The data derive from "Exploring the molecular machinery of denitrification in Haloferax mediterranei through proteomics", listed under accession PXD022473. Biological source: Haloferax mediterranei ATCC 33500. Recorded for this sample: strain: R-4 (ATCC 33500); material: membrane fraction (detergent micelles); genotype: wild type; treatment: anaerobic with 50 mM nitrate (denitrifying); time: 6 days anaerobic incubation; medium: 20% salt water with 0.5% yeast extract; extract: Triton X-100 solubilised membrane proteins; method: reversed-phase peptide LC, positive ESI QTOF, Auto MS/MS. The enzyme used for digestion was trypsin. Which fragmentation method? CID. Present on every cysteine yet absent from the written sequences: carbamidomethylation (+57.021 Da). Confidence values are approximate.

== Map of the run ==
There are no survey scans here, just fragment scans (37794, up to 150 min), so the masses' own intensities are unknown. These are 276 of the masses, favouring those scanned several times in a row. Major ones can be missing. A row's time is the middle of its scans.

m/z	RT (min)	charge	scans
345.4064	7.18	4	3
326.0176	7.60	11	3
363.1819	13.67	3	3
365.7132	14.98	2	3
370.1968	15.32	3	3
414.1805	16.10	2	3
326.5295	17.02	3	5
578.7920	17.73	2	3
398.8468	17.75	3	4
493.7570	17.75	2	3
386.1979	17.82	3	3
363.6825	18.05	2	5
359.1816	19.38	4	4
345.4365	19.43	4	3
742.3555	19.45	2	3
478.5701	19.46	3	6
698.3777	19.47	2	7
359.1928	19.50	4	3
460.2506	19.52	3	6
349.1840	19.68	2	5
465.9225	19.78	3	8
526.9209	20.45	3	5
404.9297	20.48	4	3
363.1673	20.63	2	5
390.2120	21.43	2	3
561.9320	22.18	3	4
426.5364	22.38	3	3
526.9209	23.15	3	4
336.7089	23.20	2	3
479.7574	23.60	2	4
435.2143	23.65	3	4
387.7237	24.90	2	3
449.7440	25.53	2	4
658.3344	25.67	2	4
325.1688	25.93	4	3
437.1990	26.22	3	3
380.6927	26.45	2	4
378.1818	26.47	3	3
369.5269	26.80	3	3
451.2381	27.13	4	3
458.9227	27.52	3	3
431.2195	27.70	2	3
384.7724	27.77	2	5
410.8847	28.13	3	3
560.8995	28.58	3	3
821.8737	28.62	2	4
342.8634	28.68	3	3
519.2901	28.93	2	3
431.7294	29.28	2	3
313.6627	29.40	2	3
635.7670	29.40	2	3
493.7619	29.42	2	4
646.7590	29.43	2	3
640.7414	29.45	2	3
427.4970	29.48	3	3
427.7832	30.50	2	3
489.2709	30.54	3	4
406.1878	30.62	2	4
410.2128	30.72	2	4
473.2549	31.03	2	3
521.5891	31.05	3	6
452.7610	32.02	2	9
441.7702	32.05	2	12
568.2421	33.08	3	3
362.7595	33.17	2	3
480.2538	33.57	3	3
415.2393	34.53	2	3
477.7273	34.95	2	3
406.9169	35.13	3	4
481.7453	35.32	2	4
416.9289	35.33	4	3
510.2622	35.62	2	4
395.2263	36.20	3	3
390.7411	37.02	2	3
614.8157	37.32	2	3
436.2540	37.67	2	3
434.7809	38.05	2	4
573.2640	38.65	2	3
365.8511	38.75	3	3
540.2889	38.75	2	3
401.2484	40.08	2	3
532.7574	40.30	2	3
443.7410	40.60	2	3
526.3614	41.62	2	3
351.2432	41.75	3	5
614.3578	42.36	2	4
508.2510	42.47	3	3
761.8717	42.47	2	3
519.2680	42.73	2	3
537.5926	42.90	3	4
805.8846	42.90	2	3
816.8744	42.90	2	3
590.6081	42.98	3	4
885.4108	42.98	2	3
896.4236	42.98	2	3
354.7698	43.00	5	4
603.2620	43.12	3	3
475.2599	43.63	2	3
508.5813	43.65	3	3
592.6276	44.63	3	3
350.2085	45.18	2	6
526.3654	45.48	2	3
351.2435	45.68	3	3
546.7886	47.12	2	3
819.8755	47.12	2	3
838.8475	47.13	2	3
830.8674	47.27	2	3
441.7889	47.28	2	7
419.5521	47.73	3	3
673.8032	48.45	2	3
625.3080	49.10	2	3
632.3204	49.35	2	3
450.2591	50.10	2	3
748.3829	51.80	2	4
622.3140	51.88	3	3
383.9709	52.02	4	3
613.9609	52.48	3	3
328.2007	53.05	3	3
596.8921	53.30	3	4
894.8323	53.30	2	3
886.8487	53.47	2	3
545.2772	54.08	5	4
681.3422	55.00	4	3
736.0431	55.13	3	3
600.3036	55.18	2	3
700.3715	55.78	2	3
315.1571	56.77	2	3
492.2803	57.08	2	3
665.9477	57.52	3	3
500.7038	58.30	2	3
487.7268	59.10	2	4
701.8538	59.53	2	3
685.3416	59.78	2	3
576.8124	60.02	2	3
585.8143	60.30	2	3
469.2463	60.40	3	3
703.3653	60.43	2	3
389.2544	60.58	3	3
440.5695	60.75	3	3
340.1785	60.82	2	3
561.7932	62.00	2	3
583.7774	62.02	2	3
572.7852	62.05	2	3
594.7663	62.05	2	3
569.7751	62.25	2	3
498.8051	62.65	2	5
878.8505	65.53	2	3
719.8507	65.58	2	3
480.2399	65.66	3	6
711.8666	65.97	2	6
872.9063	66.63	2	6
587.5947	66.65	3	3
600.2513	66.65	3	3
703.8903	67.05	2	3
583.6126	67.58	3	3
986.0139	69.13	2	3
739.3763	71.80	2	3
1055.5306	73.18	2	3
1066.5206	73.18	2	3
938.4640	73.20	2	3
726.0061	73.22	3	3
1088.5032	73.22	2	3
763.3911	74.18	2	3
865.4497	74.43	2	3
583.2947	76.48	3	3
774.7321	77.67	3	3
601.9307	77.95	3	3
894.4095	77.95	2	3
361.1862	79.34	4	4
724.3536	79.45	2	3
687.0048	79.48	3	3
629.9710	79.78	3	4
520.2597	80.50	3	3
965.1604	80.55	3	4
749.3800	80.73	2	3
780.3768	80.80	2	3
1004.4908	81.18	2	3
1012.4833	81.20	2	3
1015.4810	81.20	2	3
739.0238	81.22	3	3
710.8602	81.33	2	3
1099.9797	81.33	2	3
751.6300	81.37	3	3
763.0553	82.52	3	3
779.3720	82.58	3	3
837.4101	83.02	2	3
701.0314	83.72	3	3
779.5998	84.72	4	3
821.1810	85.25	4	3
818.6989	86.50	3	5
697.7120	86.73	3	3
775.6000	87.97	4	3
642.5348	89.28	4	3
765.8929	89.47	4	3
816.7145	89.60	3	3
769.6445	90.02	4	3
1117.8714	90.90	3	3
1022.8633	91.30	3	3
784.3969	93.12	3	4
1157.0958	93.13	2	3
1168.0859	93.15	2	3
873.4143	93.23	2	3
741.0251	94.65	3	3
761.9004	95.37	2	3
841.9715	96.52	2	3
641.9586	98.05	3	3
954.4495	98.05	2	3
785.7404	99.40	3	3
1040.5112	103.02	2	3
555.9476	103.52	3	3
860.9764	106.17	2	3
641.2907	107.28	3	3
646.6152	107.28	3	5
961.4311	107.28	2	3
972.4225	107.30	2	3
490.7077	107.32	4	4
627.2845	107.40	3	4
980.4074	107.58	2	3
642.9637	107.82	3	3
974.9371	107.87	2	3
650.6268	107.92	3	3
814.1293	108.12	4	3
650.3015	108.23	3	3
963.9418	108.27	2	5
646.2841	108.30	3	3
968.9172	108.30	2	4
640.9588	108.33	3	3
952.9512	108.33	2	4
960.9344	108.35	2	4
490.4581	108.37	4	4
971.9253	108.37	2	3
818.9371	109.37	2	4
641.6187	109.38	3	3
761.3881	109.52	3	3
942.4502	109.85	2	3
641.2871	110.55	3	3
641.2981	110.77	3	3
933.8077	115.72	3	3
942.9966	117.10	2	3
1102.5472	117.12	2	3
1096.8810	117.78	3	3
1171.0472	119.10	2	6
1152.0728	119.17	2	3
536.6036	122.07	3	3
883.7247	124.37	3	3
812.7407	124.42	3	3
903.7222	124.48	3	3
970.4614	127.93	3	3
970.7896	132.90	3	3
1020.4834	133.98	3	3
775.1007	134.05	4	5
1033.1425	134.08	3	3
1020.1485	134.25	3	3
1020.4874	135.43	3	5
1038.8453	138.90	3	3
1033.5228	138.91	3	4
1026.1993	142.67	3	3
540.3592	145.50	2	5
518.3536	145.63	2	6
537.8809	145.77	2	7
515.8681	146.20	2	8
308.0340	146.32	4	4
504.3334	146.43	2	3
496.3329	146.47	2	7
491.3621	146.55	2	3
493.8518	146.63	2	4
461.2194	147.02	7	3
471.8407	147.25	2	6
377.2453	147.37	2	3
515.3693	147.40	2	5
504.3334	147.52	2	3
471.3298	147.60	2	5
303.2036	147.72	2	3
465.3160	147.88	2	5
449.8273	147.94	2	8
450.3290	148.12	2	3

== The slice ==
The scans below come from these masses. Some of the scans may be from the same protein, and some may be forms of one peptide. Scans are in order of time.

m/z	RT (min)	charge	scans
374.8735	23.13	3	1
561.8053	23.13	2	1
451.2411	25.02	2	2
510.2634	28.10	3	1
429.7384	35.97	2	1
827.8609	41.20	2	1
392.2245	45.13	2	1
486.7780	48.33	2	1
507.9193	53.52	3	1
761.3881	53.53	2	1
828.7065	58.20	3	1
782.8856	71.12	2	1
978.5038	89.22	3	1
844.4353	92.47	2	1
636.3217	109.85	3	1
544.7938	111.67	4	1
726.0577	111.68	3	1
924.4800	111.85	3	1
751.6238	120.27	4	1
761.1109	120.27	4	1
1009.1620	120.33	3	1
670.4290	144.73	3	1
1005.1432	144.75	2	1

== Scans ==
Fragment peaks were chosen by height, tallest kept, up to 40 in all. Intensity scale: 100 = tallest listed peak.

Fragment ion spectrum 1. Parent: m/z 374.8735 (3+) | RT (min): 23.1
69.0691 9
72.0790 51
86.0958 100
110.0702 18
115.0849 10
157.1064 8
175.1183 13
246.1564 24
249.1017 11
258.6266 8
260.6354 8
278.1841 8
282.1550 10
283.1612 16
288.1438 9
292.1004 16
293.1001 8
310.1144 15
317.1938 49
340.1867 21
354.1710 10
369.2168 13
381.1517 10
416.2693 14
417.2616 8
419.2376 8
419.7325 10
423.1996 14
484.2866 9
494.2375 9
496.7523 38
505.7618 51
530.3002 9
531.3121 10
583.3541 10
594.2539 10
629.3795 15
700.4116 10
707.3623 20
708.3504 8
Ion assignments: 72.0790 imm V | 86.0958 imm L/I | 110.0702 imm H | 175.1183 y1 | 246.1564 y2 | 310.1144 int(GDH) | 317.1938 y3 | 354.1710 b7^2 | 381.1517 int(GDHA) | 416.2693 y4 | 419.2376 y8^2 | 423.1996 b4 | 494.2375 b5 | 496.7523 y10-17^2 | 530.3002 y5 | 629.3795 y6 | 700.4116 y7
Assignment: IGDHAVNVAAR
Confidence in the match: 99%

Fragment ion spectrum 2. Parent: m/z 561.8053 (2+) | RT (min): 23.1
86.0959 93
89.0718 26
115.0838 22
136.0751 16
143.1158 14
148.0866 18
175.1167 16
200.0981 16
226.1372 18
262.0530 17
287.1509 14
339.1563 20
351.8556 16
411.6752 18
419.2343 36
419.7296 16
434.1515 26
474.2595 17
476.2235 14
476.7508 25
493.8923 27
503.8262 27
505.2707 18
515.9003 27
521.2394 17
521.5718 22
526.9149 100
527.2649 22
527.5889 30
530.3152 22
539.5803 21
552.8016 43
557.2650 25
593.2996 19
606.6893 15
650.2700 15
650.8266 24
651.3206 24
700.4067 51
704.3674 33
Same neutral mass as scan 1, in a different charge state and at about the same time. The peaks in common include that scan's y1, y7 and y8^2.
Ion assignments: 86.0959 imm L/I | 143.1158 a2 | 175.1167 y1 | 419.2343 y8^2 | 476.2235 b5-18 | 476.7508 y9^2 | 505.2707 y10^2 | 552.8016 p-18^2 | 593.2996 b6 | 700.4067 y7
Assignment: IGDHAVNVAAR
Confidence in the match: 99%

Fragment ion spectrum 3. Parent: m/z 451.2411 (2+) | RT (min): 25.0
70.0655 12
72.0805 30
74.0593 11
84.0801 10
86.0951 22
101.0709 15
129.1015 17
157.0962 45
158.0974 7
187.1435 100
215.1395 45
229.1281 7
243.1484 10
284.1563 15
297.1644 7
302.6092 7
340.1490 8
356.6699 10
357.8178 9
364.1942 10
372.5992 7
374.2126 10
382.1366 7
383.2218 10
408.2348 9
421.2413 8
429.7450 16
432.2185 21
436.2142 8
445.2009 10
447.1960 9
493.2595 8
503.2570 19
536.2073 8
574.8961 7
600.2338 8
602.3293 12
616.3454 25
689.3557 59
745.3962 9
Ion assignments: 72.0805 imm V | 86.0951 imm L/I | 129.1015 a1 | 157.0962 b1 | 158.0974 b1 iso1 | 364.1942 y6-18^2 | 503.2570 y4 | 616.3454 y5 | 745.3962 y6
Assignment: [+43.0058]-LELNDVR
Confidence in the match: 90%

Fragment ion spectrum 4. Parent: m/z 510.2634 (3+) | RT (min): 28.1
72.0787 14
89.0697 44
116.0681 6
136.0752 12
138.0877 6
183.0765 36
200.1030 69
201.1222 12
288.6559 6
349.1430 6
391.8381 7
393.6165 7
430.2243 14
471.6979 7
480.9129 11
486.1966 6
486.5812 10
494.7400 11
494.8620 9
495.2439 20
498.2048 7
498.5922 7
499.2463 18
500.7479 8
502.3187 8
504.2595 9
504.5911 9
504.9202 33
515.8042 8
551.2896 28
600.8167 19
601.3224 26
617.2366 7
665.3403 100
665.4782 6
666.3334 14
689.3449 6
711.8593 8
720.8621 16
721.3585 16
Ion assignments: 72.0787 imm V | 183.0765 b2-17 | 200.1030 b2 | 430.2243 y7^2 | 486.5812 y12^3 | 494.7400 y8^2 | 504.2595 p-18^3 | 504.5911 p-17^3 | 551.2896 y9^2 | 600.8167 y10^2 | 601.3224 y10^2 iso1 | 665.3403 y11^2 | 720.8621 y12-17^2 | 721.3585 y12-17^2 iso1
Assignment: AQEVIEGDREINR
Confidence in the match: 90%

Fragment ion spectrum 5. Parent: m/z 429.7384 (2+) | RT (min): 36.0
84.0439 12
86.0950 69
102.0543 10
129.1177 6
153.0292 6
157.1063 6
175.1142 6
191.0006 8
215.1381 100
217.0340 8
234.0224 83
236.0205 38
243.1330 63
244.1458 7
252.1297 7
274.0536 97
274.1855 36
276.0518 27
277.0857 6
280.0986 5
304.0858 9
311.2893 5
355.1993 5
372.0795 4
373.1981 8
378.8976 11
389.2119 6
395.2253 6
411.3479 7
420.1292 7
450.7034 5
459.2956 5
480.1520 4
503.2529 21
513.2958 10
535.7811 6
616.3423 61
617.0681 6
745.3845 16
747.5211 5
Relative to scan 3, the neutral mass is about 43.01 Da lighter. The peaks in common include that scan's y4, y5 and y6.
Ion assignments: 84.0439 imm E-18 | 86.0950 imm L/I | 102.0543 imm E | 157.1063 y1-18 | 215.1381 a2 | 243.1330 b2 | 252.1297 y4^2 | 274.1855 y2 | 373.1981 y6^2 | 389.2119 y3 | 503.2529 y4 | 616.3423 y5 | 745.3845 y6
Assignment: LELNDVR
Confidence in the match: 99%

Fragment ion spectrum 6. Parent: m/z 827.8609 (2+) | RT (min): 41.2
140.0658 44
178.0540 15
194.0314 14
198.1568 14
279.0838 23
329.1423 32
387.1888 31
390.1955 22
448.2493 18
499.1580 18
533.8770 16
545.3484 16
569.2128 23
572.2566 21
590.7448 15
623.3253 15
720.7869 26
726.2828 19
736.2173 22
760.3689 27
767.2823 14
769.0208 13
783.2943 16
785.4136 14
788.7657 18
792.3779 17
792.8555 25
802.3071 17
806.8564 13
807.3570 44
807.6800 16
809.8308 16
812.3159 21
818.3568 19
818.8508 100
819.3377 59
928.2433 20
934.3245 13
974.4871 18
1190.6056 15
Ion assignments: no ion series assigned
Assignment: not identified

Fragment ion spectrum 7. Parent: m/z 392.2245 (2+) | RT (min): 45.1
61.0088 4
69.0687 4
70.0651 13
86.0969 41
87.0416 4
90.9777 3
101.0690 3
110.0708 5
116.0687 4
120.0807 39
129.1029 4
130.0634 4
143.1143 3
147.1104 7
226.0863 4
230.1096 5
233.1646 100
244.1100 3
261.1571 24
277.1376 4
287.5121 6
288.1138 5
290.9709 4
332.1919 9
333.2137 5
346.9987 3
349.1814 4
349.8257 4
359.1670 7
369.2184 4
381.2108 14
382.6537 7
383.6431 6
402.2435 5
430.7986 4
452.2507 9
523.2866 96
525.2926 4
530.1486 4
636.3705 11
Ion assignments: 86.0969 imm L/I | 120.0807 imm F | 129.1029 y1-18 | 147.1104 y1 | 233.1646 a2 | 261.1571 b2 | 332.1919 b3 | 381.2108 y3 | 452.2507 y4 | 523.2866 y5 | 636.3705 y6
Assignment: FIAASFK
Confidence in the match: 99%

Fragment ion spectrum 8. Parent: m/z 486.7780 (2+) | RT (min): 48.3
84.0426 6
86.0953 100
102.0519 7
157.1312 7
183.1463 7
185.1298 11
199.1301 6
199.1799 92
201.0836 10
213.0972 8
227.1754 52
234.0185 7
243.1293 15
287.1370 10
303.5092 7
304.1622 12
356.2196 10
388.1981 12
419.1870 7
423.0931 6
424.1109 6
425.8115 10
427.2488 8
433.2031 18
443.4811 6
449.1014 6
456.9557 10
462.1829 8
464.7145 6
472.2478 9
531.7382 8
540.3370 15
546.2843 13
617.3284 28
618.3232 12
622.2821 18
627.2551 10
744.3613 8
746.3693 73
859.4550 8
Ion assignments: 86.0953 imm L/I | 185.1298 int(AL) | 199.1799 a2 | 227.1754 b2 | 287.1370 y2-17 | 304.1622 y2 | 356.2196 b3 | 427.2488 b4 | 433.2031 y3 | 540.3370 b5 | 546.2843 y4 | 617.3284 y5 | 746.3693 y6 | 859.4550 y7
Assignment: LLEALEER
Confidence in the match: 90%

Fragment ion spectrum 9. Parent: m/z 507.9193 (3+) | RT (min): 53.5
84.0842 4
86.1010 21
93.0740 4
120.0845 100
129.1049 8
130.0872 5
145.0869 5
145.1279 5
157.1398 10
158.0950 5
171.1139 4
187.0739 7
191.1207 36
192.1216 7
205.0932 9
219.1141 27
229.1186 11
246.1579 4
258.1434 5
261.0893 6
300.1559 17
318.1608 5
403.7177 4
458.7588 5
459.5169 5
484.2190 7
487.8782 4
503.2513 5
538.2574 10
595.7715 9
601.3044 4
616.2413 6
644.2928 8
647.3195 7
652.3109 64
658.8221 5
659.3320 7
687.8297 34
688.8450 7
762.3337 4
Ion assignments: 258.1434 y2-17 | 538.2574 y9^2 | 595.7715 y10^2 | 647.3195 y5 | 652.3109 y11^2 | 687.8297 y12^2
Assignment: FALDALEDKDEQK
Confidence in the match: 90%

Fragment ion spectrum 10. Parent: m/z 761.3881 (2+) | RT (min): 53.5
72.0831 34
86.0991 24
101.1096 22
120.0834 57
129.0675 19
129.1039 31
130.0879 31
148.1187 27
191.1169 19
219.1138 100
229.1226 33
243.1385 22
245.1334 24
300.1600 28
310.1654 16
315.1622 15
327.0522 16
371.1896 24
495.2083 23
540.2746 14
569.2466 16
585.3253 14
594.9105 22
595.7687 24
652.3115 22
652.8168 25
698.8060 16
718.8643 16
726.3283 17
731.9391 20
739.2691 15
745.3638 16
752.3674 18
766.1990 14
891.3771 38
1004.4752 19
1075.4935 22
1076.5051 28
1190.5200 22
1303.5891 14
Ion assignments: 86.0991 imm L/I | 120.0834 imm F | 129.1039 y1-18 | 130.0879 y1-17 | 191.1169 a2 | 219.1138 b2 | 371.1896 int(ALDA) | 595.7687 y10^2 | 652.3115 y11^2 | 652.8168 y11^2 iso1 | 752.3674 p-18^2 | 1004.4752 y8
Assignment: FALDALEDKDEQK
Confidence in the match: 80%

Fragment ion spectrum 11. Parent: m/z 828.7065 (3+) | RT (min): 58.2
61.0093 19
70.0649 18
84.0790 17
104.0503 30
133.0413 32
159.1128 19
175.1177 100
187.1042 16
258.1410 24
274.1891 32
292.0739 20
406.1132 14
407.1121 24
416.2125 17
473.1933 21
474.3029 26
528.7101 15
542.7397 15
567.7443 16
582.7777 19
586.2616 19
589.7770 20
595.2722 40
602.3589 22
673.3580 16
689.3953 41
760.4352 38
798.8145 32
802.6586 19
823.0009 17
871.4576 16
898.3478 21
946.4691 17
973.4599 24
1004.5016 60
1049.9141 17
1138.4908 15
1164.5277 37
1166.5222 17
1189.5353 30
Ion assignments: 104.0503 imm M | 159.1128 a2 | 175.1177 y1 | 187.1042 b2 | 258.1410 b3 | 274.1891 y2 | 416.2125 int(SQSI) | 474.3029 y4 | 582.7777 y10^2 | 586.2616 b11-18^2 | 595.2722 b11^2 | 602.3589 y5 | 689.3953 y6 | 760.4352 y7 | 871.4576 y8-18 | 898.3478 b16^2 | 973.4599 b9 | 1004.5016 y9 | 1164.5277 y10 | 1189.5353 b11
Assignment: SVAERDDSLDTMCDEASQSIVR
Confidence in the match: 99%

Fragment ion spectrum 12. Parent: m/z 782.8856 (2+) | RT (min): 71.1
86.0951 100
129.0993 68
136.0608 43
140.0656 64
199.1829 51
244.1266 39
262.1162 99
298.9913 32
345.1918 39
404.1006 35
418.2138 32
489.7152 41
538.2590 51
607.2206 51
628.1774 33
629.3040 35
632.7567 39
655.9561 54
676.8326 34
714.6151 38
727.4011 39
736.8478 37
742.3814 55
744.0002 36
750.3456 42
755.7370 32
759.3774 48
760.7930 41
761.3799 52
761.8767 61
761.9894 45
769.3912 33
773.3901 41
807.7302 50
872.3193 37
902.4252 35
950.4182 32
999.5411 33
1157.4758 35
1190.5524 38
Ion assignments: no ion series assigned
Assignment: no reliable match

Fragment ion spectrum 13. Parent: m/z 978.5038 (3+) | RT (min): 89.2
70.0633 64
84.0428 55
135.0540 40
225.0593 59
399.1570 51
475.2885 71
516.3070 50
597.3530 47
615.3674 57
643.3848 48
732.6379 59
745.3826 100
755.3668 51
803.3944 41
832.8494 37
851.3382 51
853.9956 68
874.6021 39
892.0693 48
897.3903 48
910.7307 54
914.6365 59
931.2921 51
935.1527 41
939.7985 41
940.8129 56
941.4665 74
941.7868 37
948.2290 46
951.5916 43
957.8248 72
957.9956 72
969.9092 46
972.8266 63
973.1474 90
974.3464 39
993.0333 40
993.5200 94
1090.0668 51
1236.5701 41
Ion assignments: no ion series assigned
Assignment: not identified

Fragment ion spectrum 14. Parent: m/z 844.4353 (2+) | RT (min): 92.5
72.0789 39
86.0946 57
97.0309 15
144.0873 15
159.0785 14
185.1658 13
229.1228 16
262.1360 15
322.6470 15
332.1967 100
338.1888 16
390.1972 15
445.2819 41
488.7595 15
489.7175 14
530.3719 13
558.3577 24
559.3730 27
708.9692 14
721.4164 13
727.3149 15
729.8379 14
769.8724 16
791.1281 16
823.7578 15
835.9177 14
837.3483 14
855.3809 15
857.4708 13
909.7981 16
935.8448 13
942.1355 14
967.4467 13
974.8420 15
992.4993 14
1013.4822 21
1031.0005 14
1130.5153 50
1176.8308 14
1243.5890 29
Ion assignments: 86.0946 imm L/I | 332.1967 b3 | 338.1888 y2 | 445.2819 b4 | 530.3719 a5 | 558.3577 b5 | 721.4164 b6 | 835.9177 p-17^2 | 967.4467 y8 | 1130.5153 y9 | 1243.5890 y10
Assignment: ALFILYENDLASYR
Confidence in the match: 90%

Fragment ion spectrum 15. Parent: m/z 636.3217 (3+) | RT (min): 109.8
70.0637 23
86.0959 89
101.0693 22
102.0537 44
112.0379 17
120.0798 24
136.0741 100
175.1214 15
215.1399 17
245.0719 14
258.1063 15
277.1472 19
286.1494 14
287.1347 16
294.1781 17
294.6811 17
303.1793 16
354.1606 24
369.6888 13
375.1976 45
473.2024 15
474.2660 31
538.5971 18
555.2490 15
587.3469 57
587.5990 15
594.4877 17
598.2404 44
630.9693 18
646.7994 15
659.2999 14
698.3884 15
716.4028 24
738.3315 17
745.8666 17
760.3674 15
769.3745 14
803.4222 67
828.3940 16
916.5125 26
Ion assignments: 86.0959 imm L/I | 102.0537 a1 | 136.0741 imm Y | 175.1214 y1 | 215.1399 a2 | 286.1494 y2-18 | 287.1347 y2-17 | 294.1781 y5^2 | 354.1606 b3-18 | 375.1976 y3 | 474.2660 y4 | 587.3469 y5 | 598.2404 b5-18 | 698.3884 y6-18 | 716.4028 y6 | 803.4222 y7 | 828.3940 b7 | 916.5125 y8
Assignment: ELEEDVLYLSELVAER
Confidence in the match: 90%

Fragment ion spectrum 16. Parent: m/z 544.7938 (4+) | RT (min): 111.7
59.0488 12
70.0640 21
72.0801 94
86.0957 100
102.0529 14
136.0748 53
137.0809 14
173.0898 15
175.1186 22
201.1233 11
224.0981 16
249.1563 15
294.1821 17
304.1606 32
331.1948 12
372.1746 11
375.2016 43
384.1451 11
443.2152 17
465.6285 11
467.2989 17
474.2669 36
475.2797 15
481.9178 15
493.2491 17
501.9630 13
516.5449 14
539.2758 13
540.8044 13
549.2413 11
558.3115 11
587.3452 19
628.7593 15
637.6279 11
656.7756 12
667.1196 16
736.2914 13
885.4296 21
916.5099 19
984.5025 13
Relative to scan 15, this peptide measures about 269.20 Da heavier. Shared peaks include scan 15's y1, y3, y4, y5, y5^2 and y8.
Ion assignments: 72.0801 imm V | 86.0957 imm L/I | 136.0748 imm Y | 175.1186 y1 | 201.1233 int(LS) | 294.1821 y5^2 | 304.1606 y2 | 372.1746 int(ELE) | 375.2016 y3 | 443.2152 b7^2 | 474.2669 y4 | 587.3452 y5 | 885.4296 b7 | 916.5099 y8 | 984.5025 b8
Assignment: LRELEEDVLYLSELVAER
Confidence in the match: 90%

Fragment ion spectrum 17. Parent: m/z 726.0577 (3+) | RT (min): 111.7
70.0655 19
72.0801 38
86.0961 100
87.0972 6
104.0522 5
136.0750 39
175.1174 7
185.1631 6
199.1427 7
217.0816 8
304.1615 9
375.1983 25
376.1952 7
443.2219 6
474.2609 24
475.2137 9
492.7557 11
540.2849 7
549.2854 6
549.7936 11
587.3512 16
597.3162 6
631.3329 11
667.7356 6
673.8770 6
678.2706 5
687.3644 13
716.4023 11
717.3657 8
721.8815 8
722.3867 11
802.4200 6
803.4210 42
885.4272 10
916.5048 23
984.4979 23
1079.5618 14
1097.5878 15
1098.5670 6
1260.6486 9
The same neutral mass as scan 16, at another charge and at about the same time. Shared peaks include scan 16's b7^2, b8, y1, y2, y3, y4, y5 and y8.
Ion assignments: 72.0801 imm V | 86.0961 imm L/I | 136.0750 imm Y | 175.1174 y1 | 217.0816 int(SE) | 304.1615 y2 | 375.1983 y3 | 443.2219 b7^2 | 474.2609 y4 | 492.7557 b8^2 | 540.2849 y9^2 | 549.2854 b9^2 | 587.3512 y5 | 687.3644 b11^2 | 716.4023 y6 | 721.8815 b12-18^2 | 722.3867 b12-18^2 iso1 | 803.4210 y7 | 885.4272 b7 | 916.5048 y8 | 984.4979 b8 | 1079.5618 y9 | 1097.5878 b9 | 1260.6486 b10
Assignment: LRELEEDVLYLSELVAER
Confidence in the match: 99%

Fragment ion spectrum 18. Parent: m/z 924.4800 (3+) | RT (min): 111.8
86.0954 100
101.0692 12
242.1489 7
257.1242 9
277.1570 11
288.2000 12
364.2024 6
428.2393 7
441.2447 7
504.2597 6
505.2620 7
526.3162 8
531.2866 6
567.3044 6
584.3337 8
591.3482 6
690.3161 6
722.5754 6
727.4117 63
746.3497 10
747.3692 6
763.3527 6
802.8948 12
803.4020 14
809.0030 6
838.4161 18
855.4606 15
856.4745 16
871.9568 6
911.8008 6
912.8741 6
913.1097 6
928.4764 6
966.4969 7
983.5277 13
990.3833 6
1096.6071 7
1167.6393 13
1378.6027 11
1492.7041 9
Ion assignments: 86.0954 imm L/I | 101.0692 imm Q | 242.1489 int(LQ) | 257.1242 int(QQ) | 277.1570 b2 | 288.2000 y2 | 364.2024 y7^2 | 428.2393 y8^2 | 441.2447 int(ALQQ) | 505.2620 b4 | 531.2866 y5 | 584.3337 y11^2 | 727.4117 y7 | 855.4606 y8 | 966.4969 y9-17 | 983.5277 y9 | 1096.6071 y10 | 1167.6393 y11 | 1378.6027 b11
Assignment: IYLDLEQDCIDLLALQQPVAGDLR
Confidence in the match: 90%

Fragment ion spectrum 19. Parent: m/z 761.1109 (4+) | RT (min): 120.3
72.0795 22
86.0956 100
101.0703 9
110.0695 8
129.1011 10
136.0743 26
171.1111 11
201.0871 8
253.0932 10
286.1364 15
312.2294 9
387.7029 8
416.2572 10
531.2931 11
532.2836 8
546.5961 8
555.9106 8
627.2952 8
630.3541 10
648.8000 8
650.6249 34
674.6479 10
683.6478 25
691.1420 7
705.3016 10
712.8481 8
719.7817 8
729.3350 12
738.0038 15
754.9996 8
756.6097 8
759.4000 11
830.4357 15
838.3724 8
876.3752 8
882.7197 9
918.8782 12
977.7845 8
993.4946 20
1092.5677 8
Ion assignments: 72.0795 imm V | 86.0956 imm L/I | 101.0703 imm Q | 110.0695 imm H | 136.0743 imm Y | 171.1111 b2 | 201.0871 int(AE) | 253.0932 int(HD) | 286.1364 b3 | 416.2572 y3 | 531.2931 y4 | 630.3541 y5 | 756.6097 p-18^4 | 759.4000 y6 | 830.4357 y7 | 993.4946 y8 | 1092.5677 y9
Assignment: IGDLATNLAQYAIDAEHDVYAEVDIQR with a calcium ion in place of two protons (+37.947 Da); the site is not settled
Confidence in the match: 40%

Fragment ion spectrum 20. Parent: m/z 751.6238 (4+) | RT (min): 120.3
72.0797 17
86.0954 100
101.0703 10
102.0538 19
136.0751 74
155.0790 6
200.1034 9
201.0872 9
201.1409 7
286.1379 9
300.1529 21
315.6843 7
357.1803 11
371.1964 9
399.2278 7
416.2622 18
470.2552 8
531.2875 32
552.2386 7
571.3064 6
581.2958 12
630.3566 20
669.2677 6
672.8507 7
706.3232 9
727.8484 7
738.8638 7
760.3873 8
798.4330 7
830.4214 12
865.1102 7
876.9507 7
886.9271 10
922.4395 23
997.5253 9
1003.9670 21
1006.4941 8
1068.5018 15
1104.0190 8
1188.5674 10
Ion assignments: 72.0797 imm V | 86.0954 imm L/I | 101.0703 imm Q | 102.0538 imm E | 136.0751 imm Y | 200.1034 int(AQ) | 201.0872 int(AE) | 286.1379 b3 | 300.1529 int(DLA) | 315.6843 y5^2 | 371.1964 y6-18^2 | 399.2278 b4 | 416.2622 y3 | 470.2552 b5 | 531.2875 y4 | 571.3064 b6 | 630.3566 y5 | 798.4330 b8 | 830.4214 y7 | 886.9271 y15^2 | 922.4395 y16^2 | 997.5253 b10 | 1003.9670 y17^2
Assignment: IGDLATNLAQYAIDAEHDVYAEVDIQR
Confidence in the match: 90%

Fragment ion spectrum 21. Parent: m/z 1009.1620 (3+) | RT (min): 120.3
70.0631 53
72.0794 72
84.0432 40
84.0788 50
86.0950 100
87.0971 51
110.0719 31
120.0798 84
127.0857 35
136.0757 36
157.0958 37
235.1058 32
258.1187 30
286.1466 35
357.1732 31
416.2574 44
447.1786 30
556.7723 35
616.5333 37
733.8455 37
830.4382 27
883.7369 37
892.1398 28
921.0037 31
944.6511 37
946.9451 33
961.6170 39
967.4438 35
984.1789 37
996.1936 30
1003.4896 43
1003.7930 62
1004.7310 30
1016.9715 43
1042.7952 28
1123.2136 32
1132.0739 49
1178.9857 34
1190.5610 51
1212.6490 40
Ion assignments: no ion series assigned
Assignment: no reliable match

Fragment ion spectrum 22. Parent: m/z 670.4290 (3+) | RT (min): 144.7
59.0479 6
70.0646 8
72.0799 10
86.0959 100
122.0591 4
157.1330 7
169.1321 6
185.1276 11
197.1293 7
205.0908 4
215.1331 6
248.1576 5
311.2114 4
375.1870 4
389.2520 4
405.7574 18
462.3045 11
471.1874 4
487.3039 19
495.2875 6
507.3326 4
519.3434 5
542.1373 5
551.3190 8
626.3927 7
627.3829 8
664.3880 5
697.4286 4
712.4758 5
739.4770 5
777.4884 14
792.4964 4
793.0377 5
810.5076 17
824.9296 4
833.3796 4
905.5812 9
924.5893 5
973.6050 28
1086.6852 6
Ion assignments: 70.0646 imm P | 72.0799 imm V | 86.0959 imm L/I | 157.1330 a2 | 169.1321 int(PV-28) | 185.1276 b2 | 197.1293 int(PV) | 248.1576 y2 | 389.2520 y7^2 | 487.3039 y9^2 | 495.2875 b6-18 | 551.3190 y5 | 626.3927 b7 | 627.3829 int(PVIIFG) | 739.4770 b8 | 777.4884 y7 | 792.4964 b9-18 | 810.5076 b9 | 905.5812 b10-18 | 973.6050 y9 | 1086.6852 y10
Assignment: LAGTVALLALLPVIIFGVTK
Confidence in the match: 90%

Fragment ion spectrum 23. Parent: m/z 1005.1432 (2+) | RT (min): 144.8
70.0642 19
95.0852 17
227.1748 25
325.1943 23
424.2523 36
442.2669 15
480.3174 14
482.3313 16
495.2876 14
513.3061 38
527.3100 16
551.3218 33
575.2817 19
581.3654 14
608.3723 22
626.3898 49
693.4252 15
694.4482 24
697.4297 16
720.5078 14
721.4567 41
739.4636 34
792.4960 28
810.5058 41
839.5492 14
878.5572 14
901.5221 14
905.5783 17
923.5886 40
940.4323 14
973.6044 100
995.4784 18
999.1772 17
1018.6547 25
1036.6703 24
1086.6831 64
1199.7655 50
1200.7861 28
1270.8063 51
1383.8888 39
The same neutral mass as scan 22, in a different charge state and at about the same time. Shared peaks include that scan's b7, b8, b9, y5, y9 and y10.
Ion assignments: 70.0642 imm P | 227.1748 int(LL) | 424.2523 b5-18 | 442.2669 b5 | 495.2876 b6-18 | 513.3061 b6 | 551.3218 y5 | 608.3723 b7-18 | 626.3898 b7 | 721.4567 b8-18 | 739.4636 b8 | 792.4960 b9-18 | 810.5058 b9 | 905.5783 b10-18 | 923.5886 b10 | 973.6044 y9 | 1018.6547 b11-18 | 1036.6703 b11 | 1086.6831 y10 | 1199.7655 y11 | 1270.8063 y12 | 1383.8888 y13
Assignment: LAGTVALLALLPVIIFGVTK
Confidence in the match: 90%

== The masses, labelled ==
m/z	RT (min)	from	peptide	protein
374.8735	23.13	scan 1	IGDHAVNVAAR	phoU2
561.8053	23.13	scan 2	IGDHAVNVAAR	phoU2
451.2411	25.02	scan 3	[+43.0058]-LELNDVR	tfeA
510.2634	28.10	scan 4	AQEVIEGDREINR	phoU2
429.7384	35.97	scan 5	LELNDVR	tfeA
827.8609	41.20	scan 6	no label	-
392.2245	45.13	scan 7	FIAASFK	phoU2
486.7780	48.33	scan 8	LLEALEER	tfeA
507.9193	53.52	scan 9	FALDALEDKDEQK	phoU2
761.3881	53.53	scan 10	FALDALEDKDEQK (uncertain)	phoU2, if the peptide is right
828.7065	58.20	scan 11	SVAERDDSLDTMCDEASQSIVR	phoU2
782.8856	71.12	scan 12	no label	-
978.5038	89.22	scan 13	no label	-
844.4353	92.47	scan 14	ALFILYENDLASYR	tfeA
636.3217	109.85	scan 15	ELEEDVLYLSELVAER	phoU2
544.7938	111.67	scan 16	LRELEEDVLYLSELVAER	phoU2
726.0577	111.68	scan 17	LRELEEDVLYLSELVAER	phoU2
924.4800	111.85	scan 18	IYLDLEQDCIDLLALQQPVAGDLR	phoU2
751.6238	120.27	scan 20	IGDLATNLAQYAIDAEHDVYAEVDIQR	phoU2
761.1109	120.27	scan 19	IGDLATNLAQYAIDAEHDVYAEVDIQR with a calcium ion in place of two protons (+37.947 Da) (unlocalised) (only a guess)	phoU2, if the peptide is right
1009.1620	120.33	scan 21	no label	-
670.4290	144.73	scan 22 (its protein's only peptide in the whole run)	LAGTVALLALLPVIIFGVTK	cbaE (rests on one peptide)
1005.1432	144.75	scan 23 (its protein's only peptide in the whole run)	LAGTVALLALLPVIIFGVTK	cbaE (rests on one peptide)

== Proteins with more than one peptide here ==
- Scans 1, 2, 4, 7, 9, 11, 15, 16, 17, 18 and 20: 9 peptides of Phosphate-specific transport system accessory protein PhoU (phoU2, I3R763). These scans cover residues 10-27, 30-86, 94-120, 146-167 and 203-213 of its 226 residues. Scans 10 and 19 may belong here too.
- Scans 3, 5, 8 and 14: 3 peptides of Transcription factor E (tfeA, I3R3U0). These scans cover residues 47-53, 55-68 and 100-107 of its 176 residues.